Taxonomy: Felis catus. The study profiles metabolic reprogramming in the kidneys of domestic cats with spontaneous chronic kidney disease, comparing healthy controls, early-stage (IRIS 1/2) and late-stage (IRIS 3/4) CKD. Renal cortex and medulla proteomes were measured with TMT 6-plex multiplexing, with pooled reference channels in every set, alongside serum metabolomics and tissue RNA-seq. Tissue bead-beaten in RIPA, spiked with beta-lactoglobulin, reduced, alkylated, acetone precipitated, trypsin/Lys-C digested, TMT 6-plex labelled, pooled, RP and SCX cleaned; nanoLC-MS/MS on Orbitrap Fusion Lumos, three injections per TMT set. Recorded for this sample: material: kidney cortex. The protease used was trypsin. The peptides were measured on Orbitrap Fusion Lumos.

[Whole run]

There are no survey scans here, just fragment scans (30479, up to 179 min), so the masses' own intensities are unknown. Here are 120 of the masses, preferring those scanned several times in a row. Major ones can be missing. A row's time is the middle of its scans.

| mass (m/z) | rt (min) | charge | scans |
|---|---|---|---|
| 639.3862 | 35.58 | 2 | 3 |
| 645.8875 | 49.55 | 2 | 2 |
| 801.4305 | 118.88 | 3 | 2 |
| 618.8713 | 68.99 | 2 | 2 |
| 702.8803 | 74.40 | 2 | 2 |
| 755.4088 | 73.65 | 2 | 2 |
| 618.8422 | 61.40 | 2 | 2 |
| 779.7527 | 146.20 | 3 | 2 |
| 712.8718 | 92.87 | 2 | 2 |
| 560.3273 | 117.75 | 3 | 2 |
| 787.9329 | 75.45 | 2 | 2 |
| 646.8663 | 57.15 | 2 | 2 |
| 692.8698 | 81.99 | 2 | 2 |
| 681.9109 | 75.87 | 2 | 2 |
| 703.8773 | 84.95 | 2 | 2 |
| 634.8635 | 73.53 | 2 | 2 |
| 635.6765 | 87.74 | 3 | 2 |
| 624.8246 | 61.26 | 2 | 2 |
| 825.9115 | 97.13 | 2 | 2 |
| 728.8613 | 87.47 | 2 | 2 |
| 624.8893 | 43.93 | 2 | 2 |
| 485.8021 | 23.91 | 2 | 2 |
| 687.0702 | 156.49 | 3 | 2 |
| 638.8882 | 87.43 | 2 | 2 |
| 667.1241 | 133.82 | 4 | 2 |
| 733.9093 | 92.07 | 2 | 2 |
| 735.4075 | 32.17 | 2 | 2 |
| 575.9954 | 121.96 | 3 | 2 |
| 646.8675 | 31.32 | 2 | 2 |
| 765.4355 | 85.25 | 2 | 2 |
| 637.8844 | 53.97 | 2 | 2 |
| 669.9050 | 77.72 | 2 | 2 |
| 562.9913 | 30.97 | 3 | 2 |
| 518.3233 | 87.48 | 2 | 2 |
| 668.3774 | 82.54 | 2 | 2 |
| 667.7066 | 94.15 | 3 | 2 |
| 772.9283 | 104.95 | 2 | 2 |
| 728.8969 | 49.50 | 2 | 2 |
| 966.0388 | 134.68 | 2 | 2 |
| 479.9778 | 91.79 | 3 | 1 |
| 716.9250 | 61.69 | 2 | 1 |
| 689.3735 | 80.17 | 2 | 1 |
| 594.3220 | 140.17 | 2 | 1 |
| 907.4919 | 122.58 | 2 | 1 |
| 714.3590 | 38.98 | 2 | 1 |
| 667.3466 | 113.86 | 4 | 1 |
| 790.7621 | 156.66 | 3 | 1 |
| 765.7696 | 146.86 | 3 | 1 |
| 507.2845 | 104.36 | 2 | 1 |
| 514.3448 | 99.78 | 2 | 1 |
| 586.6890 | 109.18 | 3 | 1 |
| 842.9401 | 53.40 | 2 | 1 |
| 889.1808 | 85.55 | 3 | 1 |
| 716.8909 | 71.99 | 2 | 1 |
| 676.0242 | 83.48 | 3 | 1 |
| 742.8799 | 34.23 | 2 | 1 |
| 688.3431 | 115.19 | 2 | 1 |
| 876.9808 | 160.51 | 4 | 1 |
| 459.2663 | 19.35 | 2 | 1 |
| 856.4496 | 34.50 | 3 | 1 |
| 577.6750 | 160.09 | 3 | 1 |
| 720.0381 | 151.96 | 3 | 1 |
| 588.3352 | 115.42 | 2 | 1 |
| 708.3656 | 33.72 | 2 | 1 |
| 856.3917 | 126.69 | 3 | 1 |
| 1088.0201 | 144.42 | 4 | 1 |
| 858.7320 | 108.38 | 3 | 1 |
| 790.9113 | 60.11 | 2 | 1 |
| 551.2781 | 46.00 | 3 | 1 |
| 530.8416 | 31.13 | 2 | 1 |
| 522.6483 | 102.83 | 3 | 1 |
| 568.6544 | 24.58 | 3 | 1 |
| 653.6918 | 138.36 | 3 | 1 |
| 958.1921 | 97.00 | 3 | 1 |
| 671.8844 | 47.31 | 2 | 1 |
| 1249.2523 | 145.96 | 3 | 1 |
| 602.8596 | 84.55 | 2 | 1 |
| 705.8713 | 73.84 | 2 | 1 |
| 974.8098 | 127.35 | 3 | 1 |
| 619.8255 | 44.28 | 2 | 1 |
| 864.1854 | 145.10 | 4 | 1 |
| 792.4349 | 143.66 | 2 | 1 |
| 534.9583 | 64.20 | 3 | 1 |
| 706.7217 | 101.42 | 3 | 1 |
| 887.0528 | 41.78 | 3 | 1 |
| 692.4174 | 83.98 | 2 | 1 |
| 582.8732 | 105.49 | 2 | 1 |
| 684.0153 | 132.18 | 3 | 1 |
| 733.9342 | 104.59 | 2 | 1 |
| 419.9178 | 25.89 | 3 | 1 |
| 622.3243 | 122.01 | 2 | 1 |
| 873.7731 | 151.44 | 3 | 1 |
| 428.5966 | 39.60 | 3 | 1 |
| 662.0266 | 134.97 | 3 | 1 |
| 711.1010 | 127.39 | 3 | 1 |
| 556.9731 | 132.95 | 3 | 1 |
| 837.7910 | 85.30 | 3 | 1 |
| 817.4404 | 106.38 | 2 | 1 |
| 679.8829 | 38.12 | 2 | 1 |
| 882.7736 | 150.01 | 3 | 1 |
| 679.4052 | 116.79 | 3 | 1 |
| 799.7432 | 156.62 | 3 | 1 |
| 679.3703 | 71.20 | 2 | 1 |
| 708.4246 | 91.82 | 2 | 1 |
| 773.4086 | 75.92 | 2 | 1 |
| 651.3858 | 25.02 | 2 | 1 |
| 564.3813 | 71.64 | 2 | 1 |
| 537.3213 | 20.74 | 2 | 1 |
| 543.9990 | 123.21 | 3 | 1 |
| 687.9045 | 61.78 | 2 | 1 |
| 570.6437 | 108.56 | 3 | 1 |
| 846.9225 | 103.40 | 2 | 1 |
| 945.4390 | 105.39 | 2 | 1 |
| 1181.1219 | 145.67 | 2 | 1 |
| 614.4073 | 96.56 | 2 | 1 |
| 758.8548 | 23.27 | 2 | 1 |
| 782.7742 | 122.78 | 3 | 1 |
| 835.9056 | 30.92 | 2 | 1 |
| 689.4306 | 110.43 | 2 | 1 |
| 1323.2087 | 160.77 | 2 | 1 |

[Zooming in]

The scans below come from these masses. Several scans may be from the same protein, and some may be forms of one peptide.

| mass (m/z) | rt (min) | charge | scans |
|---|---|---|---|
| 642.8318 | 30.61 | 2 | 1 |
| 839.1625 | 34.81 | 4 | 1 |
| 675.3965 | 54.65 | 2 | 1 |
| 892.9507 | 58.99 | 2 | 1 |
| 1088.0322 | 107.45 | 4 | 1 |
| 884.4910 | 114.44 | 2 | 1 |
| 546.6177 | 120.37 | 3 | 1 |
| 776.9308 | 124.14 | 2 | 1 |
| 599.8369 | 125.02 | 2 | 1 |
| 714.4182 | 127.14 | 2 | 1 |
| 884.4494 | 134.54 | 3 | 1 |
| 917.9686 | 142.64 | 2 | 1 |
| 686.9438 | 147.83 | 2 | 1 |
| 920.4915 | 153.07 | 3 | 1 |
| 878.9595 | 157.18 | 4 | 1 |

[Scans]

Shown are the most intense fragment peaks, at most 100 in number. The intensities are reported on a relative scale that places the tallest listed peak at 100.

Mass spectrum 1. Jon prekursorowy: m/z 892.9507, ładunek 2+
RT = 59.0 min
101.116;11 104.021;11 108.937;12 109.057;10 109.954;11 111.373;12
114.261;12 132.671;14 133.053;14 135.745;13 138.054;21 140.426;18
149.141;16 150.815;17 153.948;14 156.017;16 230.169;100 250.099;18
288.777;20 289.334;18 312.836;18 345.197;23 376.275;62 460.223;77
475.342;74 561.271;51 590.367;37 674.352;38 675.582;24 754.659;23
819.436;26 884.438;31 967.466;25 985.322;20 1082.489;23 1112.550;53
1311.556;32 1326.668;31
Possible identities:
- [+229.1629]-DDTIYENDDVK[+229.1629] (confidence 99%)
From: Cytochrome b-c1 complex subunit 7 (UQCRB, A0ABI7YQP3)
Peak annotations:
230.169	cleaved tag
345.197	b1
376.275	y1
460.223	b2
475.342	y2
561.271	b3
590.367	y3
674.352	b4
819.436	y5
884.438	prec-NH3^2

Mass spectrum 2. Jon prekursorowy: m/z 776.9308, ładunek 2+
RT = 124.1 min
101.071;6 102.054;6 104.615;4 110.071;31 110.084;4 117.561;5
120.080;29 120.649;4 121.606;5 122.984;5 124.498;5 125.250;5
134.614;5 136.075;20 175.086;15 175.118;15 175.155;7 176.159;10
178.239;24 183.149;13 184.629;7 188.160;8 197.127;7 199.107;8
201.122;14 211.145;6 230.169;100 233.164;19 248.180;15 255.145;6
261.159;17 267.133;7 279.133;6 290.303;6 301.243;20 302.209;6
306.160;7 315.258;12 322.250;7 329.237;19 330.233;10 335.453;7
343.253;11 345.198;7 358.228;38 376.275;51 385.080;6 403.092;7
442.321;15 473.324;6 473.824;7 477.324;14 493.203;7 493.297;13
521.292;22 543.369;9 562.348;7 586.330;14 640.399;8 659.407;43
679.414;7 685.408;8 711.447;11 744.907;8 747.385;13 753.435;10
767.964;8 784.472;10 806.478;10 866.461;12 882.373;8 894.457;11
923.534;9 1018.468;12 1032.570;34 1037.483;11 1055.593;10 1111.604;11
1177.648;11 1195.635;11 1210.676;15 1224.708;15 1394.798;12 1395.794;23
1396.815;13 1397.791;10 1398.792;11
Possible identities:
- [+229.1629]-QYPEFPWK[+229.1629] (confidence 99%)
From: Tubulin--tyrosine ligase-like protein 12 SET-like domain-containing protein (TTLL12, A0ABI7ZRJ5)
Peak annotations:
101.071	immonium Q
102.054	immonium E
120.080	immonium F
136.075	immonium Y
230.169	cleaved tag
330.233	a1
358.228	b1
376.275	y1
493.297	a2
521.292	b2
659.407	y3
747.385	b4
806.478	y4
866.461	a5
894.457	b5
1032.570	y6
1195.635	y7

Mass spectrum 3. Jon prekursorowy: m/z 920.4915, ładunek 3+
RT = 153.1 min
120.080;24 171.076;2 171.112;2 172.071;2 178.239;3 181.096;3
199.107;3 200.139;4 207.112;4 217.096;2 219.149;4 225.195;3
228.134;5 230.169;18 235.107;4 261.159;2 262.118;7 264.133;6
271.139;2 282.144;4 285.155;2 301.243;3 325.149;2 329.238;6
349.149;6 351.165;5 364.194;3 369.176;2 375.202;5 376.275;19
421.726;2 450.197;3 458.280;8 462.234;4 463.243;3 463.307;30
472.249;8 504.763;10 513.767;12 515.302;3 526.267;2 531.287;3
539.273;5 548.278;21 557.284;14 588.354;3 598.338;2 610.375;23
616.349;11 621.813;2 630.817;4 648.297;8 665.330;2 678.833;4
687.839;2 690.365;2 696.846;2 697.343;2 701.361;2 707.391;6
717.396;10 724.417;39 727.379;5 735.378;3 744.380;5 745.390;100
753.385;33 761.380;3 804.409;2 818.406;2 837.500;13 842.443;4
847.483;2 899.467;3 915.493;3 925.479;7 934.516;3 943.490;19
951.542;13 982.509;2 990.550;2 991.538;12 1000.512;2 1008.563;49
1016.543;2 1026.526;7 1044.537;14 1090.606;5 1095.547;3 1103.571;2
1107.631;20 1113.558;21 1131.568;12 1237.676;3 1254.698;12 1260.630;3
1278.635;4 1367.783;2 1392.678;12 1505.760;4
Possible identities:
- [+229.1629]-VEGTEPTTSFNLFVGNLNFSK[+229.1629] (confidence 99%)
From: Nucleolin (NCL, A0ABI7ZIZ4)
Peak annotations:
120.080	immonium F
171.112	int PT-CO
172.071	int GN
181.096	int PT-H2O
199.107	int PT
200.139	int NL-CO
207.112	int SF-CO
217.096	int SF-H2O
228.134	int NL
230.169	cleaved tag
235.107	int SF
261.159	int LF
262.118	int FN
271.139	int VGN
285.155	int GNL
301.243	a1
329.238	b1
349.149	int SFN
375.202	int FNL
376.275	y1
450.197	int TSFN
458.280	b2
462.234	int SFNL
463.307	y2
515.302	b3
588.354	a4
598.338	b4-H2O
610.375	y3
616.349	b4
648.297	int PTTSFN
707.391	y4-NH3
717.396	a5
724.417	y4
727.379	b5-H2O
745.390	b5
837.500	y5
842.443	b6
915.493	a7
925.479	b7-H2O
934.516	y6-NH3
943.490	b7
951.542	y6
990.550	y7-H2O
991.538	y7-NH3
1008.563	y7
1016.543	a8
1026.526	b8-H2O
1044.537	b8
1090.606	y8-NH3
1103.571	a9
1107.631	y8
1113.558	b9-H2O
1131.568	b9
1237.676	y9-NH3
1254.698	y9
1260.630	b10-H2O
1278.635	b10
1367.783	y10
1392.678	b11
1505.760	b12

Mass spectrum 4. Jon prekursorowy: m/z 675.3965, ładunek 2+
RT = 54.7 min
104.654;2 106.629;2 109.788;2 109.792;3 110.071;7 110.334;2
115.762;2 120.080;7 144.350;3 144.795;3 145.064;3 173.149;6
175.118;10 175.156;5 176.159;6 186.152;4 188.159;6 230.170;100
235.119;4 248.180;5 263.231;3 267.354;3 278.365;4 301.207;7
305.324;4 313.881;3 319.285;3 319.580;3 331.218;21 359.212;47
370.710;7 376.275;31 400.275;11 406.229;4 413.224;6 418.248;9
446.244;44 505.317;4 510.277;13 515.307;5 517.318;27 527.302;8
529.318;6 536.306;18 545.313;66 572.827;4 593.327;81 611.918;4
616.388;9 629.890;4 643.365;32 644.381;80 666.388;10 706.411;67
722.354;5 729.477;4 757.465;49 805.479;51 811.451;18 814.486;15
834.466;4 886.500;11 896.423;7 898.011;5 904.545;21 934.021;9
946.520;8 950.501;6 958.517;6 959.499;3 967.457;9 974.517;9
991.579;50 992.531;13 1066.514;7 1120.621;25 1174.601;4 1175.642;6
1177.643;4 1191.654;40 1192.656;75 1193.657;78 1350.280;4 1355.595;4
Possible identities:
- [+229.1629]-ESVVLGC[+57.0215]K[+229.1629] (confidence 99%)
From: Ig-like domain-containing protein (A0ABI8AF47)
Peak annotations:
230.170	cleaved tag
331.218	a1
359.212	b1
376.275	y1
418.248	a2
446.244	b2
517.318	a3
527.302	b3-H2O
536.306	y2
545.313	b3
593.327	y3
616.388	a4
644.381	b4
666.388	prec-H2O^2
706.411	y4
757.465	b5
805.479	y5
814.486	b6
904.545	y6
946.520	a7
974.517	b7
991.579	y7

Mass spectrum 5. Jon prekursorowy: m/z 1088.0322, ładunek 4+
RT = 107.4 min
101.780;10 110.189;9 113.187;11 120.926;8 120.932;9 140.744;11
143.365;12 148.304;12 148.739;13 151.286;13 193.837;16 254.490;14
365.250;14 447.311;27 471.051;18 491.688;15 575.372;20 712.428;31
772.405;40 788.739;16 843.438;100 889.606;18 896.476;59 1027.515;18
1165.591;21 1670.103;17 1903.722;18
Possible identities:
- [+229.1629]-QLEGDAPPQNC[+57.0215]SEAVTESVEGEPQQAGDQELLHQAK[+229.1629] with an M+1 precursor (confidence 60%)
- something unlisted (confidence 40%)
From: BSD domain-containing protein (SYAP1, A0ABI7W1V5), if the peptide is right
Peak annotations:
447.311	y2
575.372	y3
712.428	y4
772.405	b5
843.438	b6
896.476	y14^2
1165.591	b9

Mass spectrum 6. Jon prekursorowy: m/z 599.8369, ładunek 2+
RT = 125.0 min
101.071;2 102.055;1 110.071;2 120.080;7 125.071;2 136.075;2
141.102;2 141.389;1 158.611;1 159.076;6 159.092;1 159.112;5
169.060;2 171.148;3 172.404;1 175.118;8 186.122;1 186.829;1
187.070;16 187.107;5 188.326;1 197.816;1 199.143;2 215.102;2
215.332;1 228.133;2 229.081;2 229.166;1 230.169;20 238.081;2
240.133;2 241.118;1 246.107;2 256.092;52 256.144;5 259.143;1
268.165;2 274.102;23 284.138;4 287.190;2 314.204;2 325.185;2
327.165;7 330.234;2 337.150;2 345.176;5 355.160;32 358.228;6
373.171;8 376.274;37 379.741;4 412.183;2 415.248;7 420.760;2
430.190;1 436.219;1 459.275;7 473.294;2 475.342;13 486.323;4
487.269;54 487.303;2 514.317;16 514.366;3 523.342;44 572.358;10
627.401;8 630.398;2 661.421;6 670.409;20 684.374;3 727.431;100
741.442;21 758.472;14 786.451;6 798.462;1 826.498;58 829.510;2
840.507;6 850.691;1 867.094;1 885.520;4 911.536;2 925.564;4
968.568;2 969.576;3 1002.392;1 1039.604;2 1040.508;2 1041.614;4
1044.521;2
Possible identities:
- DASVVGFFK[+229.1629] (confidence 99%)
From: Protein disulfide-isomerase (PDIA3, A0ABI8ACP4)
Peak annotations:
120.080	immonium F
159.076	a2
159.112	int SV-CO
169.060	b2-H2O
171.148	int VV-CO
187.070	b2
187.107	int SV
199.143	int VV
230.169	cleaved tag
246.107	a3
256.092	b3-H2O
274.102	b3
345.176	a4
355.160	b4-H2O
373.171	b4
376.274	y1
523.342	y2
670.409	y3
727.431	y4
826.498	y5
925.564	y6

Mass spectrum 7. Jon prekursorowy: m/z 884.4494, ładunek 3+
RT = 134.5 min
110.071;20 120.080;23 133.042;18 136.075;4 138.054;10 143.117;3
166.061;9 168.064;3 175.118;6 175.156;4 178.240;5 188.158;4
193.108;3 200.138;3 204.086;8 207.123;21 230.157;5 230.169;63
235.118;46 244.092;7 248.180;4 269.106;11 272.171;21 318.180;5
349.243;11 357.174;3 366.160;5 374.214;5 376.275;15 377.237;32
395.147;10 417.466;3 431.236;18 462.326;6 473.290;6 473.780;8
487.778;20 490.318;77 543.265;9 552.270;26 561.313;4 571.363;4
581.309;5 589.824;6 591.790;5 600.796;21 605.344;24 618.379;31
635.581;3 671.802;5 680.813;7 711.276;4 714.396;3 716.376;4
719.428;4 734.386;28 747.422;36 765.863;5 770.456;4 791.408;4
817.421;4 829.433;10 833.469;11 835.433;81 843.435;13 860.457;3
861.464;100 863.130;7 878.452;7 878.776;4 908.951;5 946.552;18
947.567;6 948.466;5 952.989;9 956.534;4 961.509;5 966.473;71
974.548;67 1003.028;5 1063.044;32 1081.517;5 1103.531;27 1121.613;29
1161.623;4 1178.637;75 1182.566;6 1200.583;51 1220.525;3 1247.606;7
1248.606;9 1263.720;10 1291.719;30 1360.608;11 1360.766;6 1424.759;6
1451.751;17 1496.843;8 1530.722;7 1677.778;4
Possible identities:
- [+229.1629]-FIQENIFGIC[+57.0215]PHMTEDNK[+229.1629] (confidence 99%)
From: Protein disulfide-isomerase (PDIA3, A0ABI8ACP4)
Peak annotations:
110.071	immonium H
120.080	immonium F
133.042	immonium C(cam)
207.123	int PH-CO
230.169	cleaved tag
235.118	int PH
244.092	int EN
269.106	int HM
318.180	int IFG
349.243	a1
357.174	int ENI
366.160	int PHM
376.275	y1
377.237	b1
395.147	int C[+57.0215]PH
462.326	a2
473.290	y2-NH3
490.318	b2
543.265	y7-H2O^2
552.270	y7^2
591.790	y8-H2O^2
600.796	y8^2
605.344	y3
618.379	b3
671.802	y9-H2O^2
680.813	y9^2
711.276	int PHMTED
716.376	y4-H2O
719.428	a4
734.386	y4
747.422	b4
765.863	y11^2
817.421	y5-H2O
833.469	a5
835.433	y5
843.435	b12^2
861.464	b5
878.776	prec-NH3^3
908.951	b13^2
946.552	a6
948.466	y6-H2O
956.534	b6-H2O
966.473	y6
974.548	b6
1081.517	b16^2
1103.531	y7
1121.613	b7
1178.637	b8
1182.566	y8-H2O
1200.583	y8
1263.720	a9
1291.719	b9
1360.608	y9
1451.751	b10
1530.722	y11
1677.778	y12

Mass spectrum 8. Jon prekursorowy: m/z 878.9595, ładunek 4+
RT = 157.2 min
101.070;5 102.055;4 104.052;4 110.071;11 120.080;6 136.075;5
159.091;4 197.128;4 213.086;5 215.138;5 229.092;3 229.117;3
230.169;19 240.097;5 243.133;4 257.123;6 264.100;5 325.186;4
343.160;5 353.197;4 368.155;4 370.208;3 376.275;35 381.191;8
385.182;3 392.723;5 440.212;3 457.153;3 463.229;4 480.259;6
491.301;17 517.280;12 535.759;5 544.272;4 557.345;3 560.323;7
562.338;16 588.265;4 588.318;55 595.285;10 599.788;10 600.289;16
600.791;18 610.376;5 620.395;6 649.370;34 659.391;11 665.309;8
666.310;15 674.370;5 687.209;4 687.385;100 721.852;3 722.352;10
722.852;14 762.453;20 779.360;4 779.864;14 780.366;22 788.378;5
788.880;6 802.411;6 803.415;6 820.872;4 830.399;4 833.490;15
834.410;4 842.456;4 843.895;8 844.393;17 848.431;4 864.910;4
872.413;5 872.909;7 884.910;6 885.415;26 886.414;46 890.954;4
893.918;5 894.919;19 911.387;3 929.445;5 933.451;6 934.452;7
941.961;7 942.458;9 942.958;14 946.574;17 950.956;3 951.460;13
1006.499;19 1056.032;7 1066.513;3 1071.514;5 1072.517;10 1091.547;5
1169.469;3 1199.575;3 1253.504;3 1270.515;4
Possible identities:
- [+229.1629]-SEAAVPPWVDSNDEETIQQQILALSADK[+229.1629] (confidence 90%)
From: BSD domain-containing protein (SYAP1, A0ABI7W1V5)
Peak annotations:
101.070	immonium Q
102.055	immonium E
159.091	immonium W
230.169	cleaved tag
325.186	y4^2
370.208	int IQQ
376.275	y1
381.191	int PPW
385.182	int QQQ
480.259	int VPPW
491.301	y2
517.280	b3
560.323	a4
562.338	y3
588.318	b4
595.285	int PPWVD
649.370	y4
659.391	a5
687.385	b5
762.453	y5
833.490	y6
946.574	y7

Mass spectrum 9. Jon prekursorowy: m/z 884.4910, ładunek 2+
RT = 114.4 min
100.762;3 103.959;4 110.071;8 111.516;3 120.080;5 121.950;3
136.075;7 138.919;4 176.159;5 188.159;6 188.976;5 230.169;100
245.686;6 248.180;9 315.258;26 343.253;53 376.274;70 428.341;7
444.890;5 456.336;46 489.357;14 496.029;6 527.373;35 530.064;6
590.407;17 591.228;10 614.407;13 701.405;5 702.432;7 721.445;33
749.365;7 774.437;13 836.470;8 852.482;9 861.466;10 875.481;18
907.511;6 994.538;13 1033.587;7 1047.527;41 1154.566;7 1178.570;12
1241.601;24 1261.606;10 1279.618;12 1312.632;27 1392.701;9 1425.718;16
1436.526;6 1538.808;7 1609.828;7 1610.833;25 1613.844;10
Possible identities:
- [+229.1629]-LLASC[+57.0215]SADMTIK[+229.1629] (confidence 99%)
From: Platelet-activating factor acetylhydrolase IB subunit beta (PAFAH1B1, B0LSW3)
Peak annotations:
230.169	cleaved tag
315.258	a1
343.253	b1
376.274	y1
428.341	a2
456.336	b2
489.357	y2
527.373	b3
590.407	y3
614.407	b4
721.445	y4
774.437	b5
836.470	y5
861.466	b6
875.481	prec-H2O^2
907.511	y6
994.538	y7
1047.527	b8
1154.566	y8
1178.570	b9
1241.601	y9
1261.606	b10-H2O
1279.618	b10
1312.632	y10
1392.701	b11
1425.718	y11

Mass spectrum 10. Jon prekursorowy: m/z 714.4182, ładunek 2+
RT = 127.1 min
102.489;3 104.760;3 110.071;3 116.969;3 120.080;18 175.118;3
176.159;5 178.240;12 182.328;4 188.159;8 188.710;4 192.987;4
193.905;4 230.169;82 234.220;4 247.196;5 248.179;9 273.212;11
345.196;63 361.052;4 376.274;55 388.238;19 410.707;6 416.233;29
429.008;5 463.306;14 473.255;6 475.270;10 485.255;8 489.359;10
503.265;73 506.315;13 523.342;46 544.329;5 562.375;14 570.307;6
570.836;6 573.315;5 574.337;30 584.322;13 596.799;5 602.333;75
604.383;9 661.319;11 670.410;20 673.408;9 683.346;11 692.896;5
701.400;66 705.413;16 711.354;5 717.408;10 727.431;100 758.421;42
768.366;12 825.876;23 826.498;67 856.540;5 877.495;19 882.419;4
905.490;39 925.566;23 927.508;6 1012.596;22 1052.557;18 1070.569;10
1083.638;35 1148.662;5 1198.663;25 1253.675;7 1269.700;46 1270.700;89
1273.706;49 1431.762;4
Compared with scan 6, the neutral mass is about 229.16 Da heavier. The peaks in common include scan 6's y1, y2, y3, y4, y5 and y6. Moved by the same mass: that scan's b2 to 416.233, b3 to 503.265, b4 to 602.333.
Possible identities:
- [+229.1629]-DASVVGFFK[+229.1629] (confidence 99%)
From: Protein disulfide-isomerase (PDIA3, A0ABI8ACP4)
Peak annotations:
120.080	immonium F
230.169	cleaved tag
345.196	b1
376.274	y1
388.238	a2
416.233	b2
475.270	a3
485.255	b3-H2O
503.265	b3
506.315	y2-NH3
523.342	y2
574.337	a4
584.322	b4-H2O
602.333	b4
670.410	y3
673.408	a5
701.400	b5
705.413	prec-H2O^2
727.431	y4
758.421	b6
826.498	y5
877.495	a7
905.490	b7
925.566	y6
1012.596	y7
1052.557	b8
1083.638	y8

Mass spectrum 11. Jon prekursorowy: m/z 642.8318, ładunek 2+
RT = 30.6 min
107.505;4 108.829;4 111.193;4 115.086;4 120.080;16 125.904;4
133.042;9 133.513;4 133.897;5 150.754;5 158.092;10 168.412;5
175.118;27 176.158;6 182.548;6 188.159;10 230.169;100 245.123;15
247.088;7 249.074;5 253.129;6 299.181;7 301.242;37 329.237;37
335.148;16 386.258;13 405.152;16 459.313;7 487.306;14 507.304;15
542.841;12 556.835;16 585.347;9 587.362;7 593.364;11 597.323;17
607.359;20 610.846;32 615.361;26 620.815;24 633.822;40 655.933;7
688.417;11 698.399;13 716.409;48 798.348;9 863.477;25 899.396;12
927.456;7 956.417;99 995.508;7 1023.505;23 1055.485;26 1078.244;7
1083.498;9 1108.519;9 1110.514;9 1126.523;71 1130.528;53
Possible identities:
- [+229.1629]-VGTQTFC[+57.0215]SR (confidence 99%)
From: Extended synaptotagmin 1 (ESYT1, A0ABI7ZPZ3)
Peak annotations:
120.080	immonium F
133.042	immonium C(cam)
158.092	y1-NH3
175.118	y1
230.169	cleaved tag
245.123	y2-NH3
301.242	a1
329.237	b1
386.258	b2
405.152	y3-NH3
459.313	a3
487.306	b3
615.361	b4
633.822	prec-H2O^2
688.417	a5
698.399	b5-H2O
716.409	b5
798.348	y6
863.477	b6
899.396	y7
956.417	y8
995.508	a7
1023.505	b7

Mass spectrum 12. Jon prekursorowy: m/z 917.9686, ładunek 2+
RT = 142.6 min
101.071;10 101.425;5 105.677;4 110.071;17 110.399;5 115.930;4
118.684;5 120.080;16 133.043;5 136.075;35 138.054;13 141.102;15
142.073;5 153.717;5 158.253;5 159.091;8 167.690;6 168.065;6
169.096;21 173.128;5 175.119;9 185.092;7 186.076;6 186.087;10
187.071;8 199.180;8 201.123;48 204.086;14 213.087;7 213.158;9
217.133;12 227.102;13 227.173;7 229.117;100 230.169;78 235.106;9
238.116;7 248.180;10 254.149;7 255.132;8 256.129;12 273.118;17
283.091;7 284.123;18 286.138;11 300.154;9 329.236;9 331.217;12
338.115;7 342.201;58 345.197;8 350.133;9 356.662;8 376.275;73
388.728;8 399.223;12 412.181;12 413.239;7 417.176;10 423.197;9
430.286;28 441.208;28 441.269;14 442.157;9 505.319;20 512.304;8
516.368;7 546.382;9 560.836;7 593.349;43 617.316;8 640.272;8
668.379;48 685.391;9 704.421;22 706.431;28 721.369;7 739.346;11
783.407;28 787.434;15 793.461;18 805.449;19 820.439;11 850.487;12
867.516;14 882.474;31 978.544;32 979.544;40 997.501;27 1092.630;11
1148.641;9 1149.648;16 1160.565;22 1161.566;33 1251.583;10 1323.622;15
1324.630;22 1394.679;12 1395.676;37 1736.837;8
Possible identities:
- DLLVAYYDVDYEK[+229.1629] (confidence 99%)
From: Protein disulfide-isomerase (PDIA3, A0ABI8ACP4)
Peak annotations:
136.075	immonium Y
201.123	a2
229.117	b2
230.169	cleaved tag
342.201	b3
376.275	y1
441.269	b4
442.157	int YYD
505.319	y2
512.304	b5
668.379	y3
783.407	y4
882.474	y5
997.501	y6
1160.565	y7
1323.622	y8
1324.630	y8 13C

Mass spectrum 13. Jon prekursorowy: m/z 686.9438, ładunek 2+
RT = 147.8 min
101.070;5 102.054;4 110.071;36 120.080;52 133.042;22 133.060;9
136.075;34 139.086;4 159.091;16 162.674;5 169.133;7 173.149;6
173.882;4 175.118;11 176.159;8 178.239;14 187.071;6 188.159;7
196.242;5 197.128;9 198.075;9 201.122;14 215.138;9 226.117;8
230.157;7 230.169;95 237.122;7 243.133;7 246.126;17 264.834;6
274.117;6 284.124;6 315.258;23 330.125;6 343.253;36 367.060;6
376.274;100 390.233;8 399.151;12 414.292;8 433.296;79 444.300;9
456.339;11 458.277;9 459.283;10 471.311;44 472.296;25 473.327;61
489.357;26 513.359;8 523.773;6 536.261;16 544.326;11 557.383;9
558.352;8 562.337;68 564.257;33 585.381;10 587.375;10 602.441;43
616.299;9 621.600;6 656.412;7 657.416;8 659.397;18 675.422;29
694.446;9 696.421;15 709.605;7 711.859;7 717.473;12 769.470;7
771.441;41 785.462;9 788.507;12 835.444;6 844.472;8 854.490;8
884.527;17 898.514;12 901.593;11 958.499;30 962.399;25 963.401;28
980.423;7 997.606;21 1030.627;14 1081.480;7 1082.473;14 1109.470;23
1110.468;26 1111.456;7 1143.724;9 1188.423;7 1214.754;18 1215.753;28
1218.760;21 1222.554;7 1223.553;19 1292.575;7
Possible identities:
- [+229.1629]-LELADLLK[+229.1629] (confidence 99%)
From: UBC core domain-containing protein (A0ABI7ZAB4)
Peak annotations:
102.054	immonium E
230.169	cleaved tag
315.258	a1
343.253	b1
376.274	y1
444.300	a2
472.296	b2
489.357	y2
557.383	a3
585.381	b3
602.441	y3
656.412	b4
717.473	y4
771.441	b5
788.507	y5
884.527	b6
901.593	y6
997.606	b7
1030.627	y7

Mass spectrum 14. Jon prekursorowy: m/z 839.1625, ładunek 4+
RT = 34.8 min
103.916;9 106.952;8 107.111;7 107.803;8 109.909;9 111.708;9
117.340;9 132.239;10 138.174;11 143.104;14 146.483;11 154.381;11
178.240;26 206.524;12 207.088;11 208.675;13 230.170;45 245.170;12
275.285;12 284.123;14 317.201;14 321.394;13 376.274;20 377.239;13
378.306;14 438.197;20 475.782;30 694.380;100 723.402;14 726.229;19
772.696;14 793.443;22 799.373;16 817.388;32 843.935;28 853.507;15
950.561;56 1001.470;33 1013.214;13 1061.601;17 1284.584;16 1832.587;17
Possible identities:
- [+229.1629]-SPGDGSSPSPADQPSAPSDPPDQPPAAHTK[+229.1629] (confidence 90%)
From: Extended synaptotagmin 1 (ESYT1, A0ABI7ZPZ3)
Peak annotations:
230.170	cleaved tag
284.123	int PAD
317.201	b1
376.274	y1
438.197	int PPDQ
475.782	y7^2
694.380	y11^2
799.373	b7-H2O
817.388	b7
843.935	y14^2
853.507	y6
950.561	y7
1001.470	b9
1061.601	y8-NH3
1284.584	b12

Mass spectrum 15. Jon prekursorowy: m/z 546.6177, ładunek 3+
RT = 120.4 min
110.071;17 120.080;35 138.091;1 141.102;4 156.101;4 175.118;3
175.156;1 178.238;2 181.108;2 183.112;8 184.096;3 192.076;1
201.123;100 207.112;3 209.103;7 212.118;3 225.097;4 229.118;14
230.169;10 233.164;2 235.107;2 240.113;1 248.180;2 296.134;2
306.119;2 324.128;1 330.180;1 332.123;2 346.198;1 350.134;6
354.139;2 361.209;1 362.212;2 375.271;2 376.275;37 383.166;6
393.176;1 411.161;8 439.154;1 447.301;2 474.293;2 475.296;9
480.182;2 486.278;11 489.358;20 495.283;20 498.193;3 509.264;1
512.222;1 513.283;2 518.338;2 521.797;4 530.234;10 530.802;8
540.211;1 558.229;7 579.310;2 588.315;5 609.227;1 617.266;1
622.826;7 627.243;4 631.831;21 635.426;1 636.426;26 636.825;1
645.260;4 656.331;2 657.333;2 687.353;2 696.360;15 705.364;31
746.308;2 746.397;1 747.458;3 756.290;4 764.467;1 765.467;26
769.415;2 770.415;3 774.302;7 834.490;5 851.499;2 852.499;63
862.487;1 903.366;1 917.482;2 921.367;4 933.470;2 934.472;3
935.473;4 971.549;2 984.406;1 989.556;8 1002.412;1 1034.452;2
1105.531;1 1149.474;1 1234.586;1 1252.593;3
Possible identities:
- DLFSDAHSEFLK[+229.1629] (confidence 99%)
From: Protein disulfide-isomerase (PDIA3, A0ABI8ACP4)
Peak annotations:
110.071	immonium H
120.080	immonium F
181.108	int AH-CO
201.123	a2
207.112	int FS-CO
209.103	int AH
225.097	int HS
229.118	b2
230.169	cleaved tag
235.107	int FS
296.134	int AHS
324.128	int DAH
332.123	int FSD-H2O
350.134	int FSD
354.139	int HSE
376.275	y1
411.161	int SDAH
486.278	y6-H2O^2
489.358	y2
495.283	y6^2
521.797	y7-H2O^2
530.802	y7^2
579.310	y8-H2O^2
588.315	y8^2
622.826	y9-H2O^2
631.831	y9^2
636.426	y3
696.360	y10-H2O^2
705.364	y10^2
747.458	y4-H2O
765.467	y4
834.490	y5-H2O
852.499	y5
971.549	y6-H2O
984.406	b9-H2O
989.556	y6
1002.412	b9
1149.474	b10

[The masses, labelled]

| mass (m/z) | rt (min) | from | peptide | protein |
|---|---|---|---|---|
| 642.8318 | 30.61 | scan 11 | [+229.1629]-VGTQTFC[+57.0215]SR | ESYT1 |
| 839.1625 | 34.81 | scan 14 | [+229.1629]-SPGDGSSPSPADQPSAPSDPPDQPPAAHTK[+229.1629] | ESYT1 |
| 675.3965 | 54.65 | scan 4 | [+229.1629]-ESVVLGC[+57.0215]K[+229.1629] | Ig-like domain-containing protein (A0ABI8AF47) |
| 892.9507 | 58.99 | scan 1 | [+229.1629]-DDTIYENDDVK[+229.1629] | UQCRB |
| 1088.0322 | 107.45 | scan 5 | [+229.1629]-QLEGDAPPQNC[+57.0215]SEAVTESVEGEPQQAGDQELLHQAK[+229.1629] with an M+1 precursor (uncertain) | SYAP1, if the peptide is right |
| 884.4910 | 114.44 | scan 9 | [+229.1629]-LLASC[+57.0215]SADMTIK[+229.1629] | PAFAH1B1 |
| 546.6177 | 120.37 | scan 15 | DLFSDAHSEFLK[+229.1629] | PDIA3 |
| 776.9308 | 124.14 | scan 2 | [+229.1629]-QYPEFPWK[+229.1629] | TTLL12 |
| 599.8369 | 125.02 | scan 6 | DASVVGFFK[+229.1629] | PDIA3 |
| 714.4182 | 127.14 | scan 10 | [+229.1629]-DASVVGFFK[+229.1629] | PDIA3 |
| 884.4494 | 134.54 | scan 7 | [+229.1629]-FIQENIFGIC[+57.0215]PHMTEDNK[+229.1629] | PDIA3 |
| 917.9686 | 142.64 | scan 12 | DLLVAYYDVDYEK[+229.1629] | PDIA3 |
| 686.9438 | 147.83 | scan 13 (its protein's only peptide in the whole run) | [+229.1629]-LELADLLK[+229.1629] | UBC core domain-containing protein (A0ABI7ZAB4) (rests on one peptide) |
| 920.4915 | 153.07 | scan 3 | [+229.1629]-VEGTEPTTSFNLFVGNLNFSK[+229.1629] | NCL |
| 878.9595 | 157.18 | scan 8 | [+229.1629]-SEAAVPPWVDSNDEETIQQQILALSADK[+229.1629] | SYAP1 |

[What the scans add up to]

- Scans 6, 7, 10, 12 and 15: 4 peptides of Protein disulfide-isomerase (PDIA3, A0ABI8ACP4). These scans cover residues 153-173, 235-252 and 259-271 of its 505 residues.
- Scans 11 and 14: 2 peptides of Extended synaptotagmin 1 (ESYT1, A0ABI7ZPZ3). These scans cover residues 4-33 and 364-372 of its 1100 residues.